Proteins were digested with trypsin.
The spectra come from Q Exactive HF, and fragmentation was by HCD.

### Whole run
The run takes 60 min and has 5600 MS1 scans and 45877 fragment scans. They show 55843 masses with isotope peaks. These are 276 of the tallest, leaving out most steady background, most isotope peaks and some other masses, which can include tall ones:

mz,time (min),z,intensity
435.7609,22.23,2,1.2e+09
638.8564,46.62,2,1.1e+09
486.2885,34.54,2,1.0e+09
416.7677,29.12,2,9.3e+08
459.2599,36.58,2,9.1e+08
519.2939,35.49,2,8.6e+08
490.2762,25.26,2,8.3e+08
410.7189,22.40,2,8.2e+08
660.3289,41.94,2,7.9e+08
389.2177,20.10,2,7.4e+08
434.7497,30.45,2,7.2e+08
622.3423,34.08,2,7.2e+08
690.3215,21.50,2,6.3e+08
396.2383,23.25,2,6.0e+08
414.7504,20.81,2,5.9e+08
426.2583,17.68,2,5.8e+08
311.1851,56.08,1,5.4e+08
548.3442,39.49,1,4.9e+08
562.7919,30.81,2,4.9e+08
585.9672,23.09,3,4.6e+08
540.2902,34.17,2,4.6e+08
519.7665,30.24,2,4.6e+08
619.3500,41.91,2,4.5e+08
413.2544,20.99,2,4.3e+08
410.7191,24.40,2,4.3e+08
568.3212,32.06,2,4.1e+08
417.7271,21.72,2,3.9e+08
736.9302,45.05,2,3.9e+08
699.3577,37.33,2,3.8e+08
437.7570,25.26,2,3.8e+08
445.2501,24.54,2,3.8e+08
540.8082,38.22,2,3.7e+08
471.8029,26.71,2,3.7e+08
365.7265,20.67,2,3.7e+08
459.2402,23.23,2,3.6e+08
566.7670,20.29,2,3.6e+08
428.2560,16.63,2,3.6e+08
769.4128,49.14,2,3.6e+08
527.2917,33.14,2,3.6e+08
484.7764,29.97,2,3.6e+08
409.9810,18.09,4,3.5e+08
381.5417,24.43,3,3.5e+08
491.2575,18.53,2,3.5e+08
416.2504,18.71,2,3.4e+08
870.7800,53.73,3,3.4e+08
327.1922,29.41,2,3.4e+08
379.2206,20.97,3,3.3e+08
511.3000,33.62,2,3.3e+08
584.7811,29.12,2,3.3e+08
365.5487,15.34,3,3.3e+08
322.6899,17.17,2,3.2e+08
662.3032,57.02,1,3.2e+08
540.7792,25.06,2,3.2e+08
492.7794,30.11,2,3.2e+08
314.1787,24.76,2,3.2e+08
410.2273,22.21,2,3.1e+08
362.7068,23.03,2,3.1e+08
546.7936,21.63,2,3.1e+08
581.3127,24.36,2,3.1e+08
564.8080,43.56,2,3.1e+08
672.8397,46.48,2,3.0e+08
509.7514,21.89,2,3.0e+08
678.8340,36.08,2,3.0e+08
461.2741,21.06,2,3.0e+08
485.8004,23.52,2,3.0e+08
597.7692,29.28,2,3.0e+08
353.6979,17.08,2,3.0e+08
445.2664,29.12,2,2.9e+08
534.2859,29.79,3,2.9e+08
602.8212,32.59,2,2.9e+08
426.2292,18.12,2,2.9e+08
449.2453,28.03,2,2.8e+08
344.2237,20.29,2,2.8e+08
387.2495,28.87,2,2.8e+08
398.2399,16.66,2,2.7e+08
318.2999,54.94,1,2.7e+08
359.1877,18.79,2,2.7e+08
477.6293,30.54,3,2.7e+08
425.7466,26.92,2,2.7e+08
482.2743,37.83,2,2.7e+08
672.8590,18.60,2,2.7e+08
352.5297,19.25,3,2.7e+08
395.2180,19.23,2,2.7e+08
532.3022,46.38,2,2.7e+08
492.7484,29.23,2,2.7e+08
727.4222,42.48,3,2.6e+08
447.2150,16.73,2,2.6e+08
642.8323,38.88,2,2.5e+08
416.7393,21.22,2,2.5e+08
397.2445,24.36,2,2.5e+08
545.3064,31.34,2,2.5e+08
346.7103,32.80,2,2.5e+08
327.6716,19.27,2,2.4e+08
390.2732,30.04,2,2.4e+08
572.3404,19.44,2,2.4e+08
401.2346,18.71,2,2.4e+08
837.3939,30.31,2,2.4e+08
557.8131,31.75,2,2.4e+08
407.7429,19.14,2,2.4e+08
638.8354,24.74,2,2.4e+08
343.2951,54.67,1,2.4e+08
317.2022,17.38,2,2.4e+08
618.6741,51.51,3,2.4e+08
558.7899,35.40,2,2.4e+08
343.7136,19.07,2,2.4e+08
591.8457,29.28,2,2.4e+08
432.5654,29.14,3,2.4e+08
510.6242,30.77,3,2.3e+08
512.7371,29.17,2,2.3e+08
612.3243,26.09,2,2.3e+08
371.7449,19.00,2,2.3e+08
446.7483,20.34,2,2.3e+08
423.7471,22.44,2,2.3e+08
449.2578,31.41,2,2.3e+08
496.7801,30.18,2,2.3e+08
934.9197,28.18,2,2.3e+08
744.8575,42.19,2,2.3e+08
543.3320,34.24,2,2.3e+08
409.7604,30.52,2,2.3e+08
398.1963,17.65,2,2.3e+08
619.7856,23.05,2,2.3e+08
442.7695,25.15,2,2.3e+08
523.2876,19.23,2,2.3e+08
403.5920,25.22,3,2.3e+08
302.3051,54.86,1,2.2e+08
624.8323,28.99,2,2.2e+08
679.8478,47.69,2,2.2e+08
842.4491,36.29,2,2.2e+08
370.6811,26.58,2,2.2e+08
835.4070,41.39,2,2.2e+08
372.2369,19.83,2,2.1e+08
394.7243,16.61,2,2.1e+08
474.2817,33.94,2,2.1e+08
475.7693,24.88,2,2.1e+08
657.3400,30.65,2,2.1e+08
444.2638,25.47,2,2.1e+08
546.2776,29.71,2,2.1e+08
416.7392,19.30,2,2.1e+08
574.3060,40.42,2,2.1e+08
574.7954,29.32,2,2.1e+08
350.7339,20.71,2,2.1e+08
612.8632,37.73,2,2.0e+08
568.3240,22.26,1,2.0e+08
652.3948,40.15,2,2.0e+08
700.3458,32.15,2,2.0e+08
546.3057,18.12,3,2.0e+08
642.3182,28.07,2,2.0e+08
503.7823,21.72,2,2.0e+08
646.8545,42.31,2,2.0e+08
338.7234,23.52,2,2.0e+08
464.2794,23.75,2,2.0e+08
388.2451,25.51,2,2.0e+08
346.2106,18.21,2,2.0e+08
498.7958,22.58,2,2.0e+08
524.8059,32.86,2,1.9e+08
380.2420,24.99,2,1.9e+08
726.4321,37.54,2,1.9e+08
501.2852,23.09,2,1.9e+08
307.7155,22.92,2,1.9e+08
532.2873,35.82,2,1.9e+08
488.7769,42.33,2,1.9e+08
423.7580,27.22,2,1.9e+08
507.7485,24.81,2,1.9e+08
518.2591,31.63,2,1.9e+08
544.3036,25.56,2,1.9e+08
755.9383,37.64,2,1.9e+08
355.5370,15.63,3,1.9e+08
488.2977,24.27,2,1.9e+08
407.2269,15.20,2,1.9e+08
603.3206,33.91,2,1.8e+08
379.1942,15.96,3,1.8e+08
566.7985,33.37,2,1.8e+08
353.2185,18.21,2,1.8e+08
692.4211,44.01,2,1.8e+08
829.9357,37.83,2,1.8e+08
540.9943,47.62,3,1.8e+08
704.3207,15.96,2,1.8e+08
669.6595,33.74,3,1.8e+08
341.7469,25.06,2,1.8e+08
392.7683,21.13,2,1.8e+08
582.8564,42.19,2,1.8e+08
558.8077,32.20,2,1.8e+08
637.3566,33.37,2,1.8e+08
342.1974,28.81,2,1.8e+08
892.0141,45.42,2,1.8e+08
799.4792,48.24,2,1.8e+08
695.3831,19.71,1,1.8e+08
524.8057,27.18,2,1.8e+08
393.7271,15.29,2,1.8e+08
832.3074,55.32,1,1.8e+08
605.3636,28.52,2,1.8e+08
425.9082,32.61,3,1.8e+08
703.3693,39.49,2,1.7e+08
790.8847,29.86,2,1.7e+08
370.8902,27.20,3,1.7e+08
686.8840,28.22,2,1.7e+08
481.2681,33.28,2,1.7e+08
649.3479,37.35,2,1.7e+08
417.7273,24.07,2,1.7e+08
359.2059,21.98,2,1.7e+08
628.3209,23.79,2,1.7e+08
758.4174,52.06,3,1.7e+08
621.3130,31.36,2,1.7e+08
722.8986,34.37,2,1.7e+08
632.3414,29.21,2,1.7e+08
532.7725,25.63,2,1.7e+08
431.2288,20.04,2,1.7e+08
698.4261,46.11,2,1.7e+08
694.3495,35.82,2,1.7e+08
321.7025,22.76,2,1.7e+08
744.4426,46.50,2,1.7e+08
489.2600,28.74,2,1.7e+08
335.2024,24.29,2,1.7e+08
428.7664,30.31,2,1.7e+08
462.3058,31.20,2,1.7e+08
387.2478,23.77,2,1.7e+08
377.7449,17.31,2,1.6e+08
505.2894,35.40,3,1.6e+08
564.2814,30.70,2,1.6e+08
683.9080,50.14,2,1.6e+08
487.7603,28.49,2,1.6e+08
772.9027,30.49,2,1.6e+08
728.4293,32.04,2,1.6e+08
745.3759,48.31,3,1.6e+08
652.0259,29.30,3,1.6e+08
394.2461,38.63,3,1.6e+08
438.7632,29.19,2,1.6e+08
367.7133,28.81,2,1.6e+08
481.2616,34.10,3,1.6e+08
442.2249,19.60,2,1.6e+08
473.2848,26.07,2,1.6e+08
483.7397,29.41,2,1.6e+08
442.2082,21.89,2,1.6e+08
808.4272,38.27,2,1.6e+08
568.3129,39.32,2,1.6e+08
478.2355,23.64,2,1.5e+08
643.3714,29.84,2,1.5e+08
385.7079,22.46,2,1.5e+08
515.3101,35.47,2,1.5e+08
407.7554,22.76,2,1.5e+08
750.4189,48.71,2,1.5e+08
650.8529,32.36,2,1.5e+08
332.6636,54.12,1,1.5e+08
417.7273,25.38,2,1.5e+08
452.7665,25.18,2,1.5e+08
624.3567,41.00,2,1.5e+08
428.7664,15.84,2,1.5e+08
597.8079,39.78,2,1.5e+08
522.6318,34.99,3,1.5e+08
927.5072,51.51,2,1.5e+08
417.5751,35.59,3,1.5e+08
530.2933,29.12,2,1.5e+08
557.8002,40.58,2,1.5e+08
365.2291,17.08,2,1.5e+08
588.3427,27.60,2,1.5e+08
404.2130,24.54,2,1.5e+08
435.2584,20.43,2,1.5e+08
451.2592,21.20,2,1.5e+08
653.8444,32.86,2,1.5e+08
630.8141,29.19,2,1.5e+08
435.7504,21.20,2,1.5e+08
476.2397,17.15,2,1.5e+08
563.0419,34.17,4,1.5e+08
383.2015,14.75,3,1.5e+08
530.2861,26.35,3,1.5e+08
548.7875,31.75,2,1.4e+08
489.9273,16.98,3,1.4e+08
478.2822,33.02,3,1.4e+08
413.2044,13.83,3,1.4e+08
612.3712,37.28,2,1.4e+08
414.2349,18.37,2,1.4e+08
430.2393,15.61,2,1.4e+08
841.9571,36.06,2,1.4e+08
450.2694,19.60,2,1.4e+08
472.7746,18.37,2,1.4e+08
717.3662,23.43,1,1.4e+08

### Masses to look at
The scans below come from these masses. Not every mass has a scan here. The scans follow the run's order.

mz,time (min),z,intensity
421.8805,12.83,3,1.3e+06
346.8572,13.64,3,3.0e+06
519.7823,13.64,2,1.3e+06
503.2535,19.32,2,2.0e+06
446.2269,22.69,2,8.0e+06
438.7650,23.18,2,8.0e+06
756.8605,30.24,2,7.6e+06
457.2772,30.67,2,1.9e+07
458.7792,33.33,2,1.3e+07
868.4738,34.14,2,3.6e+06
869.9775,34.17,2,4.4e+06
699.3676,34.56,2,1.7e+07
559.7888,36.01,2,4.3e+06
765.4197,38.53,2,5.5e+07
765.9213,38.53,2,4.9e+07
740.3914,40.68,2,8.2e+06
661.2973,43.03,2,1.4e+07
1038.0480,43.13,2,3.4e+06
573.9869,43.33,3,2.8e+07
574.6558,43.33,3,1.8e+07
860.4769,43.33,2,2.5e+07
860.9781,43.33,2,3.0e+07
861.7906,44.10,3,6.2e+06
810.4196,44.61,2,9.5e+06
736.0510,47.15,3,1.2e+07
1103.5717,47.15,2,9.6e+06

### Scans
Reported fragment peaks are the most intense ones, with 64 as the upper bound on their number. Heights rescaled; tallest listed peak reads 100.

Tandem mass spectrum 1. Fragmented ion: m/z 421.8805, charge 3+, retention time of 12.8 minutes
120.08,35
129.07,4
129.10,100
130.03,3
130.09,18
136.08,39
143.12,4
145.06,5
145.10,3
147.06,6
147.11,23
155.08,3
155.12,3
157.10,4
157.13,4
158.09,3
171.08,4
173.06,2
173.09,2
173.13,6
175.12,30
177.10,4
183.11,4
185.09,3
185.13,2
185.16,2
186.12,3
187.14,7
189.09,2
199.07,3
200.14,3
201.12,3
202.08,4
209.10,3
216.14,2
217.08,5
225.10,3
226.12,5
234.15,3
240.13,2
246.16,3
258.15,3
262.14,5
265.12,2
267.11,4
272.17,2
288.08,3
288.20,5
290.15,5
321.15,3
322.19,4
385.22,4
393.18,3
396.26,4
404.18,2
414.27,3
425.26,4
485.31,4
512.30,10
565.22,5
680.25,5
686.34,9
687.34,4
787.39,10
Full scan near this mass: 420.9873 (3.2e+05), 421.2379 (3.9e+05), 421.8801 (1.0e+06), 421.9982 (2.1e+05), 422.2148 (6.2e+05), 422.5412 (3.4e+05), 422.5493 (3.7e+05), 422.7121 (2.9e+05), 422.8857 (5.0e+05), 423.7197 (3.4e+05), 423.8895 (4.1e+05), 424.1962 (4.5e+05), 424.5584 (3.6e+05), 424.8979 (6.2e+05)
Interpreted peaks:
175.12	y_1 +R
288.20	y_2 +L
425.26	y_3 +H
512.30	y_4 +S
686.34	y_5 +C[Propionamide]
787.39	y_6 +T
216.14	b_2 +KS
158.09	y_1-NH3
202.08	SGG internal
120.08	F immonium
Assignment: KSGGFTC[Propionamide]SHLR
ID confidence: 0.90

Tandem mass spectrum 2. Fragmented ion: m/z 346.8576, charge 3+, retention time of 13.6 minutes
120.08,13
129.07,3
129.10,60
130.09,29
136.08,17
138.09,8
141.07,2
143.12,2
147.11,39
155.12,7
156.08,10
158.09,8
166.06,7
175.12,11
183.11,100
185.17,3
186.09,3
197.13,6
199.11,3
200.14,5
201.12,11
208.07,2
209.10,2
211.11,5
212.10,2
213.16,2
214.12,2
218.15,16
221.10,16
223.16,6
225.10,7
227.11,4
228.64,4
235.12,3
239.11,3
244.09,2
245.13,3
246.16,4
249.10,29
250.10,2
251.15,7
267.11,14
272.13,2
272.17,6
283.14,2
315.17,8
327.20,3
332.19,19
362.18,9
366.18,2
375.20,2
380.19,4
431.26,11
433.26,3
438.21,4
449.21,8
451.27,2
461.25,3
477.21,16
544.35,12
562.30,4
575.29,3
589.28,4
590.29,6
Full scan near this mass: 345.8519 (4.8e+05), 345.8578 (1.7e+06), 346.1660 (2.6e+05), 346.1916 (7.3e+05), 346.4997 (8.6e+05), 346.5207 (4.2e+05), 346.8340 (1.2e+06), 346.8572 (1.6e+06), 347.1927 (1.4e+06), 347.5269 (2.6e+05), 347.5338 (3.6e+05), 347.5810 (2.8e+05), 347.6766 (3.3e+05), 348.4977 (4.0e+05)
Interpreted peaks:
147.11	y_1 +K
218.15	y_2 +A
332.19	y_3 +N
431.26	y_4 +V
544.35	y_5 +L
129.10	y_1-H2O
130.09	y_1-NH3
200.14	y_2-H2O
315.17	y_3-NH3
211.11	b_2-H2O
477.21	b_4-H2O
590.29	b_5-H2O
201.12	a_2
327.20	LVN internal
362.18	EHL-H2O internal
366.18	VEH internal
380.19	EHL internal
Assignment: EVEHLVNAK
ID confidence: 0.99

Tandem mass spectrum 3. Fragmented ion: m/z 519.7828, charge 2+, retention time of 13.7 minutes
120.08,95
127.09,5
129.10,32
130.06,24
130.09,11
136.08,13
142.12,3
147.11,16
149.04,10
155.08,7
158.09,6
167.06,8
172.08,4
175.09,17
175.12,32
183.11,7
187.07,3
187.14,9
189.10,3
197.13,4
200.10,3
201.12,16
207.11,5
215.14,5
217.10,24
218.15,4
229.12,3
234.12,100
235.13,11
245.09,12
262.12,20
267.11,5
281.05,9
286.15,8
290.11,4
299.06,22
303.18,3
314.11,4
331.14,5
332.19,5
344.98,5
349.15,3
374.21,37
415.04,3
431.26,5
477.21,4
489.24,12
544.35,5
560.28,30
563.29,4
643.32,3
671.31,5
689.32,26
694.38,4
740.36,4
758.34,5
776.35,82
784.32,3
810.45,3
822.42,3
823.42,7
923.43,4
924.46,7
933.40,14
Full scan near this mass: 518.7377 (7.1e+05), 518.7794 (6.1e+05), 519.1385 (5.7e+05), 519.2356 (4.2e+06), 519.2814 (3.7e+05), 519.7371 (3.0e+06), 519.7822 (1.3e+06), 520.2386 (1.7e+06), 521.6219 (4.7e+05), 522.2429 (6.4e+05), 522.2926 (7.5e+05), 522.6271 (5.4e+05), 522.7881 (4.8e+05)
The same neutral mass as scan 2, in a different charge state and at about the same time. The peaks in common include scan 2's y_1, y_2, y_3, y_4 and y_5.
Interpreted peaks:
147.11	y_1 +K
218.15	y_2 +A
332.19	y_3 +N
431.26	y_4 +V
544.35	y_5 +L
810.45	y_7 +EH
229.12	b_2 +EV
129.10	y_1-H2O
130.09	y_1-NH3
477.21	b_4-H2O
201.12	a_2
Assignment: EVEHLVNAK
ID confidence: 0.90
Another precursor seems to contribute: NFSEADAQR/2 at m/z 519.24, with y_1 175.12, b_2 262.12, y_2 303.18, b_3 349.15, y_3 374.21, y_4 489.24, y_5 560.28, y_6 689.32, y_7 776.35

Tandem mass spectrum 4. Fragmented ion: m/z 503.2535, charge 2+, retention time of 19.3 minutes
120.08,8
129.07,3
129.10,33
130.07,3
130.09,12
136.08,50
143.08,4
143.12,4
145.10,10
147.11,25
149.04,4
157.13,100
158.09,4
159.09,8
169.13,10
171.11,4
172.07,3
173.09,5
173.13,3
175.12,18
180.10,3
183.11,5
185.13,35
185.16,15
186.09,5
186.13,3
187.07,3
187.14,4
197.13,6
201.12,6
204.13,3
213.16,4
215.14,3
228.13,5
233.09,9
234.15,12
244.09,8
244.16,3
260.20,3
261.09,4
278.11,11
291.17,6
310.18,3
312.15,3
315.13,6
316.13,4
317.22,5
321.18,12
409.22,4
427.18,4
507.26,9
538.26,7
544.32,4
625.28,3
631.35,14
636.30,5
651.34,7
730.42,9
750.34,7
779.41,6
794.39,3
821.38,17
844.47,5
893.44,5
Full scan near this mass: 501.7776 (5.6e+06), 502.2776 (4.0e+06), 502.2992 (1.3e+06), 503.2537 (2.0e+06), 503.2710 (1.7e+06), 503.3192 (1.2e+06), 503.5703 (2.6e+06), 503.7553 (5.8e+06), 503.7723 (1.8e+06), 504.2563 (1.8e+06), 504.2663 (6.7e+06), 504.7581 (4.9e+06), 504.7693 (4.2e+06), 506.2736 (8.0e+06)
Interpreted peaks:
147.11	y_1 +K
234.15	y_2 +S
321.18	y_3 +S
507.26	y_4 +W
636.30	y_5 +E
750.34	y_6 +N
821.38	y_7 +A
185.13	b_2 +AL
129.10	y_1-H2O
130.09	y_1-NH3
157.13	a_2
315.13	ANE internal
159.09	W immonium
Assignment: ALANEWSSK
ID confidence: 0.99

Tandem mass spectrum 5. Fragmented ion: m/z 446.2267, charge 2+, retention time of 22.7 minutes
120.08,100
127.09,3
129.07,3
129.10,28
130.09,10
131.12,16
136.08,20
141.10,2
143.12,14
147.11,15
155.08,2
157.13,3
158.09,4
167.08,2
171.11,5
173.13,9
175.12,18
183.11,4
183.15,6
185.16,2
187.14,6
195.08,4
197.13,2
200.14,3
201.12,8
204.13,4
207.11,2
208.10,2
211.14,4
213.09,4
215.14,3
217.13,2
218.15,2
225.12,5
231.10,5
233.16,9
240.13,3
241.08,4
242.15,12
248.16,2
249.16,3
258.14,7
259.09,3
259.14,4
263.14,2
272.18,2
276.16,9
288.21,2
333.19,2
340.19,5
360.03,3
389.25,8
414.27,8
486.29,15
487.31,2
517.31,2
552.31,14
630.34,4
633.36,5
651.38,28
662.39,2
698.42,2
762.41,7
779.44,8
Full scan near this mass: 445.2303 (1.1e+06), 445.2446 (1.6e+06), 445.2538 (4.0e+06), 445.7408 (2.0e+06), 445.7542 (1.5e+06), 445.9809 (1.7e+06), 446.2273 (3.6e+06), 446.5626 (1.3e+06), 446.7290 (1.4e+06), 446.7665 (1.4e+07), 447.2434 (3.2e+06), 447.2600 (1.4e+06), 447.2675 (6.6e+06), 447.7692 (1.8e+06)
Interpreted peaks:
147.11	y_1 +K
276.16	y_2 +E
486.29	y_4 +PL
633.36	y_5 +F
762.41	y_6 +E
259.09	b_2 +EE
129.10	y_1-H2O
130.09	y_1-NH3
258.14	y_2-H2O
241.08	b_2-H2O
231.10	a_2
340.19	PLE internal
120.08	F immonium
Assignment: EEFPLEK
ID confidence: 0.80

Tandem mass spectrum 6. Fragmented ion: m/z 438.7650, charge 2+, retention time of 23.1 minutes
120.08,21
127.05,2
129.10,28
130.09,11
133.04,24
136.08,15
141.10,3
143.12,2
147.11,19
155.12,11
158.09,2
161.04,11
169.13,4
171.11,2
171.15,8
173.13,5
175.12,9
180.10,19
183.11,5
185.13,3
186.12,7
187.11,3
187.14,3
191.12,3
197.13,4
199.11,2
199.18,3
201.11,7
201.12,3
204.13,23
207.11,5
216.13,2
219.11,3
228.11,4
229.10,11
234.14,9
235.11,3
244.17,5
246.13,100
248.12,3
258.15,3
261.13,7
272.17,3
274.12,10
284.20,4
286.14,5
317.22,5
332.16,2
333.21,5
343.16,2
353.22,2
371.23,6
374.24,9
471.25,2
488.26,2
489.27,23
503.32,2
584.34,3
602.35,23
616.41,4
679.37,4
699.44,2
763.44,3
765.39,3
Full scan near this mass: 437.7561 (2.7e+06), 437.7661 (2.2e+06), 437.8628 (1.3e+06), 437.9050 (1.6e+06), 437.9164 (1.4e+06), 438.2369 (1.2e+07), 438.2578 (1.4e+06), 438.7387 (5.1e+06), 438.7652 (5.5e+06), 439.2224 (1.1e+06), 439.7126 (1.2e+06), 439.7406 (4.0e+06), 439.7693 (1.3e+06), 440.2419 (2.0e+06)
Interpreted peaks:
147.11	y_1 +K
234.14	y_2 +S
333.21	y_3 +V
503.32	y_5 +AV
616.41	y_6 +L
763.44	y_7 +M[Oxidation]
261.13	b_2 +IM[Oxidation]
129.10	y_1-H2O
130.09	y_1-NH3
216.13	y_2-H2O
699.44	y_7-CH4SO
197.13	b_2-CH4SO
Assignment: IM[Oxidation]LAVVSK
ID confidence: 0.90

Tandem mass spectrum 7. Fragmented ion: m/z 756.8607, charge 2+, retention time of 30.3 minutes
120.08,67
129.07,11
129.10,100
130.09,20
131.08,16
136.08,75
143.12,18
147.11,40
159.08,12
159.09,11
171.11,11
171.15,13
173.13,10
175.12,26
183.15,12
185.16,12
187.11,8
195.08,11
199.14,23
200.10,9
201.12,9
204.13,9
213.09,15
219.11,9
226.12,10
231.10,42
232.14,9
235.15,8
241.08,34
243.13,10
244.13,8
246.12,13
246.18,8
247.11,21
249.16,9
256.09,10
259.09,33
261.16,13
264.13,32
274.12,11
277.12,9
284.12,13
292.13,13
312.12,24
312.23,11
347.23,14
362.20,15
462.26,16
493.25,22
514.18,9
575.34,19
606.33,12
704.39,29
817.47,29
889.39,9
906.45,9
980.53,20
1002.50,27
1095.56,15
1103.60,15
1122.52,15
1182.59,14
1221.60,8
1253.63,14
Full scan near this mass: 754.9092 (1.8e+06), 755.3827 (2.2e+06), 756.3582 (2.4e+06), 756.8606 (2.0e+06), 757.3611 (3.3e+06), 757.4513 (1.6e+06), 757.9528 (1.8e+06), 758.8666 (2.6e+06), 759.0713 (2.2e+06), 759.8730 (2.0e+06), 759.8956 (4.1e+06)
Interpreted peaks:
147.11	y_1 +K
261.16	y_2 +N
362.20	y_3 +T
493.25	y_4 +M
606.33	y_5 +I
906.45	y_7 +NW
1122.52	y_9 +SE
1221.60	y_10 +V
292.13	b_2 +QY
129.10	y_1-H2O
130.09	y_1-NH3
244.13	y_2-NH3
274.12	b_2-H2O
889.39	b_7-H2O
264.13	a_2
136.08	Y immonium
159.09	W immonium
Assignment: QYVSENWIMTNK
ID confidence: 0.99
Another precursor seems to contribute: EEASDYLELDTVK/2 at m/z 756.36, with y_2 246.18, b_2 259.09, y_3 347.23, y_4 462.26, y_5 575.34, y_6 704.39, y_7 817.47, y_8 980.53, y_9 1095.56, y_10 1182.59, y_11 1253.63

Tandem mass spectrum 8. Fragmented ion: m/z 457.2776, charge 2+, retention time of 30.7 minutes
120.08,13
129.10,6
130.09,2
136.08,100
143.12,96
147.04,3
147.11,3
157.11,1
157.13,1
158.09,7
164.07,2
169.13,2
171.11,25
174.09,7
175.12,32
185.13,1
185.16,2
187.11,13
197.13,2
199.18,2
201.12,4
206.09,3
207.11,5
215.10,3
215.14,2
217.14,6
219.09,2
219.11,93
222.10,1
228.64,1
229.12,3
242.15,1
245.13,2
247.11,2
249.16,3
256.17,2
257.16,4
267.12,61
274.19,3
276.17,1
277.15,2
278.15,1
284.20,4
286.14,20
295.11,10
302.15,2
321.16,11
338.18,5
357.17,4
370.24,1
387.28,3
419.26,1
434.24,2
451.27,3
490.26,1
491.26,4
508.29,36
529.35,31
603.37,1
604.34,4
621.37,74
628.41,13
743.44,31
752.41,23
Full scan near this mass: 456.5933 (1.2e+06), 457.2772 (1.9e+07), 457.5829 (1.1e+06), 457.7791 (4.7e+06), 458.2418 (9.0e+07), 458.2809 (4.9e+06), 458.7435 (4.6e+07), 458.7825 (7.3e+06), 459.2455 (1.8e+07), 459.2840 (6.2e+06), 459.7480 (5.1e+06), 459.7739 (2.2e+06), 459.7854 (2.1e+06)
Interpreted peaks:
175.12	y_1 +R
274.19	y_2 +V
529.35	y_5 +AAI
628.41	y_6 +V
743.44	y_7 +D
171.11	b_2 +GI
286.14	b_3 +D
157.11	y_1-H2O
158.09	y_1-NH3
257.16	y_2-NH3
370.24	y_3-NH3
143.12	a_2
242.15	VAA internal
256.17	AAI internal
284.20	AIV internal
Assignment: GIDVAAIVR
ID confidence: 0.99
Another precursor seems to contribute: YMLGLYR/2 at m/z 458.24, with b_2 295.11, y_2 338.18, y_3 451.27, y_4 508.29, y_5 621.37, y_6 752.41

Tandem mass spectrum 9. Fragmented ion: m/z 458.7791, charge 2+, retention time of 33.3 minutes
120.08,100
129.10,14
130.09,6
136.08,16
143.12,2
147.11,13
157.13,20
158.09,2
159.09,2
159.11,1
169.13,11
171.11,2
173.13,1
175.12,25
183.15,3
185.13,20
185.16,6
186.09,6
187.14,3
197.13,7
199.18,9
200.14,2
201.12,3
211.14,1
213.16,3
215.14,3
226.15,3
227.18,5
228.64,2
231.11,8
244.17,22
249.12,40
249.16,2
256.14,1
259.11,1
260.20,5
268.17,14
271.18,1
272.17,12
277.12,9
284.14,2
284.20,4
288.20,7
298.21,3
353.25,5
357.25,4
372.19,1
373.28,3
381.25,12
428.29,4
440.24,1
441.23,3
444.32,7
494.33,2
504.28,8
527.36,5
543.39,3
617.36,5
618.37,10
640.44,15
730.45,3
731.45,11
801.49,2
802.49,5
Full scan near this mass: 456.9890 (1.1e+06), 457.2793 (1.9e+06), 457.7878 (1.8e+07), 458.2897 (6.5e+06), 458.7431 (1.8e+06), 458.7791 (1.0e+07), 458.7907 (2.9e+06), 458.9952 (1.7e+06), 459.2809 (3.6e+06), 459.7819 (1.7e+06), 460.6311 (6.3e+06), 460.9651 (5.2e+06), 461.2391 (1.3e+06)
Interpreted peaks:
147.11	y_1 +K
244.17	y_2 +P
357.25	y_3 +L
428.29	y_4 +A
527.36	y_5 +V
640.44	y_6 +I
277.12	b_2 +EF
129.10	y_1-H2O
130.09	y_1-NH3
226.15	y_2-H2O
259.11	b_2-H2O
372.19	b_3-H2O
249.12	a_2
143.12	VA-CO internal
157.13	AL-CO internal
171.11	VA internal
183.15	LP-CO internal
185.13	AL internal
185.16	IV-CO internal
211.14	LP internal
213.16	IV internal
284.20	IVA internal
381.25	VALP internal
120.08	F immonium
Assignment: EFIVALPK
ID confidence: 0.99

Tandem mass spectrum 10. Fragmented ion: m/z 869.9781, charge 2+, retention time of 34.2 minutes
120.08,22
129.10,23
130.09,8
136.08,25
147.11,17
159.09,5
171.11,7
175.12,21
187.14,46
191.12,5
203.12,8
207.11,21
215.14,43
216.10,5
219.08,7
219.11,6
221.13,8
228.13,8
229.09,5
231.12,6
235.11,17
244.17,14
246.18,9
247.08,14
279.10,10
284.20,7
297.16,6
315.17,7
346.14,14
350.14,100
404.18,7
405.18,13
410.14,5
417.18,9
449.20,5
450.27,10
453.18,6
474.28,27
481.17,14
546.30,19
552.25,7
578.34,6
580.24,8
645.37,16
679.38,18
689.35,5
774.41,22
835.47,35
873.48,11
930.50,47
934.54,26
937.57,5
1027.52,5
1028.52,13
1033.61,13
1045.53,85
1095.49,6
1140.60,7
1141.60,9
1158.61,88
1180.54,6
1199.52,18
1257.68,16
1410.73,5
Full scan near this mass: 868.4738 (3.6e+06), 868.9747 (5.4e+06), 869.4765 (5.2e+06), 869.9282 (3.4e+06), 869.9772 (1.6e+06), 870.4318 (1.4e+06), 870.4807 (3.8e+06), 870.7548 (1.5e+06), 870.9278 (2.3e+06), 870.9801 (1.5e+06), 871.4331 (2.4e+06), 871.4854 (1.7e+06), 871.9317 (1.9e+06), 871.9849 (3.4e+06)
Interpreted peaks:
147.11	y_1 +K
246.18	y_2 +V
450.27	y_4 +GF
578.34	y_5 +Q
679.38	y_6 +T
835.47	y_8 +GV
934.54	y_9 +V
1033.61	y_10 +V
215.14	b_2 +TL
1158.61	b_11
129.10	y_1-H2O
130.09	y_1-NH3
1140.60	b_11-H2O
1141.60	b_11-NH3
187.14	a_2
120.08	F immonium
Assignment: TLINNM[Oxidation]VVGVTQGFVK with an M+3 precursor
ID confidence: 0.98

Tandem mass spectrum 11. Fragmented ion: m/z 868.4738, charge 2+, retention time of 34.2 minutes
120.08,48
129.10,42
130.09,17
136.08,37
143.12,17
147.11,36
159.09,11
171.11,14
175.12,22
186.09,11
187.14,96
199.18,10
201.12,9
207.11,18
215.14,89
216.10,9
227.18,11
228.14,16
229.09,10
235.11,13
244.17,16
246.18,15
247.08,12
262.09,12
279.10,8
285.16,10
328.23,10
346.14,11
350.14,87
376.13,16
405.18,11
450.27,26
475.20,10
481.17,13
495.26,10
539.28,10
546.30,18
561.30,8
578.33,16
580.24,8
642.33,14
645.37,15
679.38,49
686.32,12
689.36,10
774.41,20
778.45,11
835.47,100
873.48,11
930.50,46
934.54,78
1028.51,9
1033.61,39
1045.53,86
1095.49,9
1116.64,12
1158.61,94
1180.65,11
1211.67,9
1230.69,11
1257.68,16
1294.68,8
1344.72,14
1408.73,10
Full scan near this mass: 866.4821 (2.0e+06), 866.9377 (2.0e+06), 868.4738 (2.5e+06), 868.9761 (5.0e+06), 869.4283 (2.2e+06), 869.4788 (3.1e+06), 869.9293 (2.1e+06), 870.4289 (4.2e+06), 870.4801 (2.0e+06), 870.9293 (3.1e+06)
Interpreted peaks:
147.11	y_1 +K
246.18	y_2 +V
450.27	y_4 +GF
578.33	y_5 +Q
679.38	y_6 +T
778.45	y_7 +V
835.47	y_8 +G
934.54	y_9 +V
1033.61	y_10 +V
1180.65	y_11 +M[Oxidation]
1294.68	y_12 +N
1408.73	y_13 +N
215.14	b_2 +TL
328.23	b_3 +I
1158.61	b_11
129.10	y_1-H2O
130.09	y_1-NH3
561.30	y_5-NH3
1116.64	y_11-CH4SO
1230.69	y_12-CH4SO
539.28	b_5-NH3
686.32	b_6-NH3
187.14	a_2
186.09	QG internal
199.18	LI-CO internal
201.12	VT internal
227.18	LI internal
228.14	IN internal
229.09	NN internal
262.09	NM[Oxidation] internal
376.13	NNM[Oxidation] internal
475.20	NNM[Oxidation]V internal
120.08	F immonium
Assignment: TLINNM[Oxidation]VVGVTQGFVK
ID confidence: 0.99

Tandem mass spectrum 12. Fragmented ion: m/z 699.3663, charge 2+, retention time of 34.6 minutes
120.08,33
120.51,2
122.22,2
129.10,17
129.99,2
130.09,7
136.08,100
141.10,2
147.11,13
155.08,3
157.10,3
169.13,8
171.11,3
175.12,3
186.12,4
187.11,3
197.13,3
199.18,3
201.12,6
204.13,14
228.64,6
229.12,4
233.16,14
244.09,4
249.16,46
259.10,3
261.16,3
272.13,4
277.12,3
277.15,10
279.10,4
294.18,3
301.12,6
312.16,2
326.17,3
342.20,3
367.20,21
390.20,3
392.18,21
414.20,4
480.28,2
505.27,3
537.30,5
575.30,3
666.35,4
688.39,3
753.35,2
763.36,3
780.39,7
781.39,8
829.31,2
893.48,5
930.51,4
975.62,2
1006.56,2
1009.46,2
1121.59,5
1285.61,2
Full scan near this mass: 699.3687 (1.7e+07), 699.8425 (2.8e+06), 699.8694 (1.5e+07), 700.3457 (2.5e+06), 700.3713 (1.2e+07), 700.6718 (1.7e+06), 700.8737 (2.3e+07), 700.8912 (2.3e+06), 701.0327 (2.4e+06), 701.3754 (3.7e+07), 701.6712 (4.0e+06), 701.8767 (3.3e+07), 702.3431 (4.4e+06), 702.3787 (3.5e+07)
Interpreted peaks:
147.11	y_1 +K
204.13	y_2 +G
367.20	y_3 +Y
480.28	y_4 +I
537.30	y_5 +G
666.35	y_6 +E
780.39	y_7 +N
893.48	y_8 +I
1006.56	y_9 +L
1121.59	y_10 +D
277.15	b_2 +LY
392.18	b_3 +D
505.27	b_4 +L
129.10	y_1-H2O
130.09	y_1-NH3
186.12	y_2-H2O
187.11	y_2-NH3
763.36	y_7-NH3
249.16	a_2
171.11	GI internal
201.12	DL-CO internal
229.12	DL internal
244.09	NE internal
279.10	YD internal
301.12	NEG internal
342.20	DLI internal
414.20	INEG internal
136.08	Y immonium
Assignment: LYDLINEGIYGK
ID confidence: 0.99

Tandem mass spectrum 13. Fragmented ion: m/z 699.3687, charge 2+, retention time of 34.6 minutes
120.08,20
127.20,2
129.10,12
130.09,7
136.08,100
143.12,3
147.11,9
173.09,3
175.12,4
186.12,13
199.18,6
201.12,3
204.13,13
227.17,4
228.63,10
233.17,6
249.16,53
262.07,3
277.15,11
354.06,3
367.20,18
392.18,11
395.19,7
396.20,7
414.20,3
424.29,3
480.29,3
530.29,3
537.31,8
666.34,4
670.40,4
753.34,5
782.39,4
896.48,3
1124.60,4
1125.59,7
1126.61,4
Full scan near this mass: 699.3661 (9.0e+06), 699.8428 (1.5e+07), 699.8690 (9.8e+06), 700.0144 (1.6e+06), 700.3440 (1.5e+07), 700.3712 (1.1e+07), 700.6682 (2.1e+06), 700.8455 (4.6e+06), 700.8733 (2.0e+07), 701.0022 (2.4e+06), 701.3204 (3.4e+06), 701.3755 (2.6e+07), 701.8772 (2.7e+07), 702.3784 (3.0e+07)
Same precursor as scan 12 and at about the same time. The peaks in common include scan 12's b_2, b_3, y_1, y_2, y_3, y_5 and y_6.
Interpreted peaks:
147.11	y_1 +K
204.13	y_2 +G
367.20	y_3 +Y
537.31	y_5 +GI
666.34	y_6 +E
277.15	b_2 +LY
392.18	b_3 +D
129.10	y_1-H2O
130.09	y_1-NH3
186.12	y_2-H2O
249.16	a_2
199.18	LI-CO internal
227.17	LI internal
414.20	INEG internal
136.08	Y immonium
Assignment: LYDLINEGIYGK
ID confidence: 0.99

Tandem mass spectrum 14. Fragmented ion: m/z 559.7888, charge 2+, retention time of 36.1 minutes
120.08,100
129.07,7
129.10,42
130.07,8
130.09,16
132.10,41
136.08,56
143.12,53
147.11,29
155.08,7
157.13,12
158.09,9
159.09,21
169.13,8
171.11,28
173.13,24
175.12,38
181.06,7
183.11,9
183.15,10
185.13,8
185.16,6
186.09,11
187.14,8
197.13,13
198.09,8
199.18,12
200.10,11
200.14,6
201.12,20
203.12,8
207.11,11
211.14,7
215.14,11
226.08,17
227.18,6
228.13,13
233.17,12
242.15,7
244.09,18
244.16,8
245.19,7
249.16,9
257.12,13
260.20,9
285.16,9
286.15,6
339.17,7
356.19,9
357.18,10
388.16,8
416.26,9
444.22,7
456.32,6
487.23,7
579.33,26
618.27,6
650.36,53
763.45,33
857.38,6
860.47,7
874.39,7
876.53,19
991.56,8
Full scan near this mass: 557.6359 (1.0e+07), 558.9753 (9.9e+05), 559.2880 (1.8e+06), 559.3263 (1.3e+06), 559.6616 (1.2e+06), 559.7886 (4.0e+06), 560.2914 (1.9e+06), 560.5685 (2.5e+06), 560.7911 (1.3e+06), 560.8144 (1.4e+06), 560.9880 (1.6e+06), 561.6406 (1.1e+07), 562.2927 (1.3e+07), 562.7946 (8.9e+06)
Interpreted peaks:
132.10	y_1 +I
245.19	y_2 +I
171.11	b_2 +VA
285.16	b_3 +N
356.19	b_4 +A
487.23	b_5 +M
618.27	b_6 +M
874.39	b_9 +AQG
227.18	y_2-H2O
339.17	b_4-NH3
857.38	b_9-NH3
143.12	a_2
Assignment: VANAMMAQGII
ID confidence: 0.99

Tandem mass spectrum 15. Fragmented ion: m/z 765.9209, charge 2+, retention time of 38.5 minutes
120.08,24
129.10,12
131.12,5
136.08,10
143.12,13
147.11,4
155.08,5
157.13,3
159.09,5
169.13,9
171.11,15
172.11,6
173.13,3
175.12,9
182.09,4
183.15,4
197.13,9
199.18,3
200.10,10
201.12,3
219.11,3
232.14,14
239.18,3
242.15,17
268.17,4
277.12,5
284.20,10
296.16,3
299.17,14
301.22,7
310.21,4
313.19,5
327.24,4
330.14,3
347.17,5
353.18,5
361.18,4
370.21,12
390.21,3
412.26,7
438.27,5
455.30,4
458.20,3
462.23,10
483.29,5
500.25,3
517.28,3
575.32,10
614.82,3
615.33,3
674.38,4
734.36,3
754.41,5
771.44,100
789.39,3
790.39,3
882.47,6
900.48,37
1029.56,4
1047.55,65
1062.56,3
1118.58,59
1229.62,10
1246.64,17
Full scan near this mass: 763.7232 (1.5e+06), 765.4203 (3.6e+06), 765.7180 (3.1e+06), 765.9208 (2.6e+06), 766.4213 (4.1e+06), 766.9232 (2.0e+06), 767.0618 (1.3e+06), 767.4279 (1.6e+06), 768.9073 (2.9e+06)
Interpreted peaks:
175.12	y_1 +R
232.14	y_2 +G
361.18	y_3 +E
462.23	y_4 +T
575.32	y_5 +L
674.38	y_6 +V
771.44	y_7 +P
900.48	y_8 +E
1047.55	y_9 +F
1118.58	y_10 +A
1246.64	y_11 +Q
171.11	b_2 +LG
284.20	b_3 +I
412.26	b_4 +Q
483.29	b_5 +A
754.41	y_7-NH3
882.47	y_8-H2O
1229.62	y_11-NH3
614.82	y_11-H2O^2
143.12	a_2
455.30	a_5
169.13	PV-CO internal
172.11	QA-CO internal
197.13	PV internal
200.10	QA internal
219.11	AF internal
242.15	IQ internal
277.12	FE internal
299.17	GIQ internal
310.21	PVL internal
313.19	IQA internal
347.17	QAF internal
370.21	GIQA internal
120.08	F immonium
615.33	y_11-H2O^2+i
Assignment: LGIQAFEPVLTEGR with an M+1 precursor
ID confidence: 0.99

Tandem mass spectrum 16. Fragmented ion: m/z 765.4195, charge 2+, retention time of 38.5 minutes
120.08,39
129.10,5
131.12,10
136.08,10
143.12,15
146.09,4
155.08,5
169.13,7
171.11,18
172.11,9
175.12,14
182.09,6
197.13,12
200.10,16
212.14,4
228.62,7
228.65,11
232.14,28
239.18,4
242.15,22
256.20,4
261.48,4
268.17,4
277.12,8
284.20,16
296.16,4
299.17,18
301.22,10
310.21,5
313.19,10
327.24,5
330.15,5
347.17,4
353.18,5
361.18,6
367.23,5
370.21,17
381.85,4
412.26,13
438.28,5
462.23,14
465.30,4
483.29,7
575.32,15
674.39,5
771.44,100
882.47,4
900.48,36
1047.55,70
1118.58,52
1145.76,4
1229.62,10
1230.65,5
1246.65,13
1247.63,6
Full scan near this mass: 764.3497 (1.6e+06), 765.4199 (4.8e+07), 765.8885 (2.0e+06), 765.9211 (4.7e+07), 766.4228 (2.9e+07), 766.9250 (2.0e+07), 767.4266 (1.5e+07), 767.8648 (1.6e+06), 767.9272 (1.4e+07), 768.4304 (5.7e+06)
Interpreted peaks:
175.12	y_1 +R
232.14	y_2 +G
361.18	y_3 +E
462.23	y_4 +T
575.32	y_5 +L
674.39	y_6 +V
771.44	y_7 +P
900.48	y_8 +E
1047.55	y_9 +F
1118.58	y_10 +A
1246.65	y_11 +Q
171.11	b_2 +LG
284.20	b_3 +I
412.26	b_4 +Q
483.29	b_5 +A
882.47	y_8-H2O
1229.62	y_11-NH3
143.12	a_2
256.20	a_3
169.13	PV-CO internal
172.11	QA-CO internal
197.13	PV internal
200.10	QA internal
242.15	IQ internal
277.12	FE internal
299.17	GIQ internal
310.21	PVL internal
313.19	IQA internal
347.17	QAF internal
370.21	GIQA internal
120.08	F immonium
Assignment: LGIQAFEPVLTEGR
ID confidence: 0.99

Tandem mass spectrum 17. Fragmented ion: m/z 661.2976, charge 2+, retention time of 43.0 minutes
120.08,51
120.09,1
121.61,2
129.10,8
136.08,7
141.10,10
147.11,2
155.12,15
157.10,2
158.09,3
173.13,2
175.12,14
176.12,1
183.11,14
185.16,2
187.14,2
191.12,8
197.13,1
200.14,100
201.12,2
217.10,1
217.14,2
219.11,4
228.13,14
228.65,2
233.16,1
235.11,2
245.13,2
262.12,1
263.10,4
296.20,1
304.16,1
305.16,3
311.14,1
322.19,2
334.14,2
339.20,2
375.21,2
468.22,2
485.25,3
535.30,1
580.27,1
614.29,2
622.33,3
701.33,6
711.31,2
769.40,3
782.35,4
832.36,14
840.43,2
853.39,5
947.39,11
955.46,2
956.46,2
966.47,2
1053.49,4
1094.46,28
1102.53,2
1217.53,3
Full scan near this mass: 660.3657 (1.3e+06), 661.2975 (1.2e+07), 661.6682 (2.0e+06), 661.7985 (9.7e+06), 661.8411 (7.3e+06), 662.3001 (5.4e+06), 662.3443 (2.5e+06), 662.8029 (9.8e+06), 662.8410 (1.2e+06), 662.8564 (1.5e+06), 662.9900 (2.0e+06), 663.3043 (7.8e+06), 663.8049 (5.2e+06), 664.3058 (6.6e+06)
Interpreted peaks:
175.12	y_1 +R
322.19	y_2 +F
485.25	y_3 +Y
614.29	y_4 +E
701.33	y_5 +S
832.36	y_6 +M
947.39	y_7 +D
1094.46	y_8 +F
228.13	b_2 +NI
375.21	b_3 +F
158.09	y_1-NH3
305.16	y_2-NH3
468.22	y_3-NH3
200.14	a_2
235.11	FD-CO internal
263.10	FD internal
311.14	YF internal
120.08	F immonium
136.08	Y immonium
176.12	y_1+i
Assignment: NIFDMSEYFR
ID confidence: 0.99

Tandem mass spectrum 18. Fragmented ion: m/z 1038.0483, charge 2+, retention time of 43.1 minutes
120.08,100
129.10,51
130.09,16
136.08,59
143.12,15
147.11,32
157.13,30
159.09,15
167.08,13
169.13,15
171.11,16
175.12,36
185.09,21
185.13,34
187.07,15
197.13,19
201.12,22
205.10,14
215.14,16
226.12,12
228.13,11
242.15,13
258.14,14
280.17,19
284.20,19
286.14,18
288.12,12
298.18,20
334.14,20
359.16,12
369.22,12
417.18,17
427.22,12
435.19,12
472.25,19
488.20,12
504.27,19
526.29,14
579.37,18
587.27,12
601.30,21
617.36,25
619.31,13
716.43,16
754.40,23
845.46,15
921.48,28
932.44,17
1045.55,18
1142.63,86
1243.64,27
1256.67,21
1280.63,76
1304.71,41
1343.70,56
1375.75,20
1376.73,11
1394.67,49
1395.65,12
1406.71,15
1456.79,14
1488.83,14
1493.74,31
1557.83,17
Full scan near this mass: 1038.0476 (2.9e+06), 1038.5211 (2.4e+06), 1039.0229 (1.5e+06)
Interpreted peaks:
147.11	y_1 +K
504.27	y_4 +DIE
617.36	y_5 +L
716.43	y_6 +V
845.46	y_7 +E
1142.63	y_10 +PSL
1256.67	y_11 +N
1343.70	y_12 +S
1456.79	y_13 +I
1557.83	y_14 +T
185.13	b_2 +AL
619.31	b_6
129.10	y_1-H2O
130.09	y_1-NH3
258.14	y_2-H2O
601.30	b_6-H2O
157.13	a_2
280.17	PSL-H2O internal
288.12	GET internal
298.18	PSL internal
334.14	FGE internal
427.22	PSLE internal
435.19	FGET internal
120.08	F immonium
Assignment: ALFGETISNPSLEVLDIEK
ID confidence: 0.99

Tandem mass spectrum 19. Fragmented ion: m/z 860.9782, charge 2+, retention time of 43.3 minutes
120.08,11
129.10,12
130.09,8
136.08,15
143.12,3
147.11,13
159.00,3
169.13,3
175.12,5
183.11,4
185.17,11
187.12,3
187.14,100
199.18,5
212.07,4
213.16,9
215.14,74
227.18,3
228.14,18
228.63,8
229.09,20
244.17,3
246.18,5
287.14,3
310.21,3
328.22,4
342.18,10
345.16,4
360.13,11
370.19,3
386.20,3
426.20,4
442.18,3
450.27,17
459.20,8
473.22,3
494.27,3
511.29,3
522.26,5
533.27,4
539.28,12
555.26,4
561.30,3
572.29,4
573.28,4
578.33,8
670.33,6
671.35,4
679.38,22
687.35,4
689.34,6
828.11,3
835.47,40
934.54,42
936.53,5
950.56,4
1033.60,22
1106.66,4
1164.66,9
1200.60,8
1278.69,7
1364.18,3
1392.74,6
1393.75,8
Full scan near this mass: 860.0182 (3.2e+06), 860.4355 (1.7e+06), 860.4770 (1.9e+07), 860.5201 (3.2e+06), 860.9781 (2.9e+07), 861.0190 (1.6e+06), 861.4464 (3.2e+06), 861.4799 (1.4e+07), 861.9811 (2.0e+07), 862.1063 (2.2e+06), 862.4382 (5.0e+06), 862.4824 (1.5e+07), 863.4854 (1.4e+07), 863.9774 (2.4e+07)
Interpreted peaks:
147.11	y_1 +K
246.18	y_2 +V
450.27	y_4 +GF
578.33	y_5 +Q
679.38	y_6 +T
835.47	y_8 +GV
934.54	y_9 +V
1033.60	y_10 +V
1164.66	y_11 +M
1278.69	y_12 +N
1392.74	y_13 +N
215.14	b_2 +TL
328.22	b_3 +I
687.35	b_6 +NNM
129.10	y_1-H2O
130.09	y_1-NH3
561.30	y_5-NH3
310.21	b_3-H2O
539.28	b_5-NH3
670.33	b_6-NH3
187.14	a_2
199.18	LI-CO internal
227.18	LI internal
228.14	IN internal
229.09	NN internal
287.14	TQG internal
342.18	INN internal
345.16	NMV internal
360.13	NNM internal
386.20	GVTQ internal
459.20	NNMV internal
473.22	INNM internal
120.08	F immonium
1393.75	y_13+i
Assignment: TLINNMVVGVTQGFVK with an M+1 precursor
ID confidence: 0.99

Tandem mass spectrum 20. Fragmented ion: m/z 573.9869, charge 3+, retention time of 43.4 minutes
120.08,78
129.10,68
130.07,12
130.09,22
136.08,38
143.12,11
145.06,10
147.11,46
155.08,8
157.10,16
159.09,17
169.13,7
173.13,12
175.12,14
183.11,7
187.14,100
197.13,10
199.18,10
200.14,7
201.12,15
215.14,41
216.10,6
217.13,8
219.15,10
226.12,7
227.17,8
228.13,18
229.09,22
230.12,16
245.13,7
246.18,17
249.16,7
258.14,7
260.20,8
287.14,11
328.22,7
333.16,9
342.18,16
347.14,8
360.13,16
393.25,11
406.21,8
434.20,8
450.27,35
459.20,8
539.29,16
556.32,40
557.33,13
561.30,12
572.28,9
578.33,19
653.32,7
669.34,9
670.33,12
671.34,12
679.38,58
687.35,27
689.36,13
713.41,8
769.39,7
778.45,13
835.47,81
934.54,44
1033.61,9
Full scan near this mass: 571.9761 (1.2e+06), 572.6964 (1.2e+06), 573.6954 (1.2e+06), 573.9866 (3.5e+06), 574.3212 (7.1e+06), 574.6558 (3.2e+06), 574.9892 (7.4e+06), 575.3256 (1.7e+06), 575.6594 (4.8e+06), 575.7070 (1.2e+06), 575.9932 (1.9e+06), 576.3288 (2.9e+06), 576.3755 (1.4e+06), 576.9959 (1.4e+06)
Compared with scan 11, this peptide measures about 15.99 Da lighter. Recurring here: that scan's y_2, y_4, y_5, y_6, y_7, y_8, y_9 and y_10.
Interpreted peaks:
147.11	y_1 +K
246.18	y_2 +V
393.25	y_3 +F
197.13	y_3^2
450.27	y_4 +G
578.33	y_5 +Q
679.38	y_6 +T
778.45	y_7 +V
835.47	y_8 +G
934.54	y_9 +V
1033.61	y_10 +V
215.14	b_2 +TL
328.22	b_3 +I
556.32	b_5 +NN
687.35	b_6 +M
129.10	y_1-H2O
130.09	y_1-NH3
561.30	y_5-NH3
669.34	b_6-H2O
670.33	b_6-NH3
769.39	b_7-NH3
187.14	a_2
157.10	VG internal
173.13	VT-CO internal
183.11	VT-H2O internal
199.18	LI-CO internal
200.14	IN-CO internal
201.12	VT internal
227.17	LI internal
228.13	IN internal
229.09	NN internal
230.12	TQ internal
258.14	GVT internal
287.14	TQG internal
333.16	QGF internal
342.18	INN internal
360.13	NNM internal
434.20	TQGF internal
120.08	F immonium
Assignment: TLINNMVVGVTQGFVK
ID confidence: 0.99

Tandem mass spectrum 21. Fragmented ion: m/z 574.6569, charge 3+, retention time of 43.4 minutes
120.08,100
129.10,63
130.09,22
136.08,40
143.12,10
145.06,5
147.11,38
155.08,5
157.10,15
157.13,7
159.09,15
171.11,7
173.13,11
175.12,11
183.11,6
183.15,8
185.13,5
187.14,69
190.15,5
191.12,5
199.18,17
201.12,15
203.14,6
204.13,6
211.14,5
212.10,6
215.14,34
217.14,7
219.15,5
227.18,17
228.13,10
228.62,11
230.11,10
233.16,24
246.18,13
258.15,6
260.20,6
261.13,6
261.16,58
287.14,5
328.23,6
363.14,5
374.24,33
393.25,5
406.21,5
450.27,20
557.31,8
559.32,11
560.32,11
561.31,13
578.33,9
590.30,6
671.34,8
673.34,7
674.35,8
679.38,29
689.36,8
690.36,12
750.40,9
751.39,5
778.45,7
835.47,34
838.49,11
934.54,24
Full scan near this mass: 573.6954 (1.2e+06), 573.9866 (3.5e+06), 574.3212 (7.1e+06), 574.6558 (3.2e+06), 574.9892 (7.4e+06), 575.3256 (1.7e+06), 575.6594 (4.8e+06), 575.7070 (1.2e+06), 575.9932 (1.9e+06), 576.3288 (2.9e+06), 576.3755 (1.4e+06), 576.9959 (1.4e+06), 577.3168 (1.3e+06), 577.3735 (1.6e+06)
Interpreted peaks:
147.11	y_1 +K
246.18	y_2 +V
393.25	y_3 +F
450.27	y_4 +G
578.33	y_5 +Q
679.38	y_6 +T
778.45	y_7 +V
835.47	y_8 +G
934.54	y_9 +V
215.14	b_2 +TL
328.23	b_3 +I
129.10	y_1-H2O
130.09	y_1-NH3
187.14	a_2
157.10	VG internal
173.13	VT-CO internal
183.11	VT-H2O internal
199.18	LI-CO internal
201.12	VT internal
212.10	TQ-H2O internal
227.18	LI internal
228.13	IN internal
230.11	TQ internal
258.15	GVT internal
120.08	F immonium
Assignment: TLINNMVVGVTQGFVK with an M+2 precursor
ID confidence: 0.98

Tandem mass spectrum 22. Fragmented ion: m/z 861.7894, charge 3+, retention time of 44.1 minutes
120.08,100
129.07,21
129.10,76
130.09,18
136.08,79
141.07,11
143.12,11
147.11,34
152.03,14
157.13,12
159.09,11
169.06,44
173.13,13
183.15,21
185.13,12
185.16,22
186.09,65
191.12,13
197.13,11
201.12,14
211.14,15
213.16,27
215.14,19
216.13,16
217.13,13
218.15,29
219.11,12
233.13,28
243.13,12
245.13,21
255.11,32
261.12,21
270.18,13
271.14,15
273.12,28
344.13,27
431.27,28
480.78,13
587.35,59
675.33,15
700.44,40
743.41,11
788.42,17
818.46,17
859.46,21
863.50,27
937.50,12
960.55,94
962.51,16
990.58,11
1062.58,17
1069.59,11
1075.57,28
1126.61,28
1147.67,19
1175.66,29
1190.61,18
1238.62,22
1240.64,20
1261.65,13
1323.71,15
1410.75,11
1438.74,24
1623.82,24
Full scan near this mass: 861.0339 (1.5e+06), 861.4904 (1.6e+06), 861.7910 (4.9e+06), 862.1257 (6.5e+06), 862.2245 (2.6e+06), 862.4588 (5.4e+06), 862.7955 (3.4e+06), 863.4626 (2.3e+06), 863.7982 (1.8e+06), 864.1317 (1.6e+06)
Interpreted peaks:
147.11	y_1 +K
218.15	y_2 +A
431.27	y_4 +NV
216.13	y_4^2
587.35	y_6 +GV
700.44	y_7 +L
863.50	y_8 +Y
960.55	y_9 +P
480.78	y_9^2
1190.61	y_11 +DD
1261.65	y_12 +A
186.09	b_2 +GQ
273.12	b_3 +S
818.46	b_7
1062.58	b_9 +PF
1175.66	b_10 +I
1623.82	b_14
129.10	y_1-H2O
130.09	y_1-NH3
201.12	y_2-NH3
169.06	b_2-NH3
255.11	b_3-H2O
245.13	a_3
1147.67	a_10
191.12	FA-CO internal
219.11	FA internal
233.13	PY-CO internal
261.12	PY internal
270.18	LGV internal
271.14	GVN internal
120.08	F immonium
136.08	Y immonium
Assignment: GQSLYIRPFIFADDPYLGVNVAK
ID confidence: 0.99

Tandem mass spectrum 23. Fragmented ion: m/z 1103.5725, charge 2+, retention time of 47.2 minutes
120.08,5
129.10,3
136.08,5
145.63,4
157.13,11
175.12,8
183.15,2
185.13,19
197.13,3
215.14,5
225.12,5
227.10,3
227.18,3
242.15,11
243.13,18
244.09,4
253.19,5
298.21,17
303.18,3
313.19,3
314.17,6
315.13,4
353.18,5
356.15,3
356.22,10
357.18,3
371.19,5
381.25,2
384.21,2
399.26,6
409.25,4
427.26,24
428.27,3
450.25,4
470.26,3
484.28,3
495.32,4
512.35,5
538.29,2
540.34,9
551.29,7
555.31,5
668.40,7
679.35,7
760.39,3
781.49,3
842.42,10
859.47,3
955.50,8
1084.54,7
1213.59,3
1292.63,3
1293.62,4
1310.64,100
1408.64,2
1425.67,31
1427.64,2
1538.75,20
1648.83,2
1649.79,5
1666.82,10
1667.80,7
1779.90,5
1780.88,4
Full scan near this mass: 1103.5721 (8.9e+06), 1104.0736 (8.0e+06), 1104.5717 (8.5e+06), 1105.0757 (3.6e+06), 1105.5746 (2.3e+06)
Interpreted peaks:
175.12	y_1 +R
303.18	y_2 +Q
450.25	y_3 +F
551.29	y_4 +T
679.35	y_5 +Q
842.42	y_6 +Y
955.50	y_7 +L
1084.54	y_8 +E
1213.59	y_9 +E
1310.64	y_10 +P
1425.67	y_11 +D
1538.75	y_12 +L
1666.82	y_13 +Q
1779.90	y_14 +L
185.13	b_2 +AL
298.21	b_3 +L
427.26	b_4 +E
540.34	b_5 +L
668.40	b_6 +Q
781.49	b_7 +L
1292.63	y_10-H2O
1293.62	y_10-NH3
1408.64	y_11-NH3
1649.79	y_13-NH3
409.25	b_4-H2O
157.13	a_2
399.26	a_4
512.35	a_5
215.14	LE-CO internal
225.12	LE-H2O internal
227.10	PE internal
227.18	LL internal
242.15	LQ internal
243.13	LE internal
353.18	ELQ-H2O internal
356.15	PEE internal
356.22	LLE internal
357.18	QLD internal
371.19	ELQ internal
470.26	LQLD internal
484.28	LELQ internal
120.08	F immonium
136.08	Y immonium
Assignment: ALLELQLDPEELYQTFQR
ID confidence: 0.99

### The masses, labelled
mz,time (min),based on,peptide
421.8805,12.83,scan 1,KSGGFTC[Propionamide]SHLR
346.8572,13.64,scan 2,EVEHLVNAK
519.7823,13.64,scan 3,EVEHLVNAK
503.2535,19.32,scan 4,ALANEWSSK
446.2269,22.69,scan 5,EEFPLEK (uncertain)
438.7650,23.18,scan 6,IM[Oxidation]LAVVSK
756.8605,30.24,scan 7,QYVSENWIMTNK
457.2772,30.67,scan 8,GIDVAAIVR
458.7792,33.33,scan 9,EFIVALPK
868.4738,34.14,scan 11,TLINNM[Oxidation]VVGVTQGFVK
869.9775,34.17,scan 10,TLINNM[Oxidation]VVGVTQGFVK with an M+3 precursor
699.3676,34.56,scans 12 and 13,LYDLINEGIYGK
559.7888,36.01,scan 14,VANAMMAQGII
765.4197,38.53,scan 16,LGIQAFEPVLTEGR
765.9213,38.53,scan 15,LGIQAFEPVLTEGR with an M+1 precursor
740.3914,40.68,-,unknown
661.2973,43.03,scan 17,NIFDMSEYFR
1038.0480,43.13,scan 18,ALFGETISNPSLEVLDIEK
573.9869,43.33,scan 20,TLINNMVVGVTQGFVK
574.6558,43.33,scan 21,TLINNMVVGVTQGFVK with an M+2 precursor
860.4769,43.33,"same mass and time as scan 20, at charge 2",TLINNMVVGVTQGFVK
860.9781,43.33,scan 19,TLINNMVVGVTQGFVK with an M+1 precursor
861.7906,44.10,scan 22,GQSLYIRPFIFADDPYLGVNVAK
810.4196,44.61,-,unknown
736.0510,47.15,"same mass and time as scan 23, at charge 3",ALLELQLDPEELYQTFQR
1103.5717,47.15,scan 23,ALLELQLDPEELYQTFQR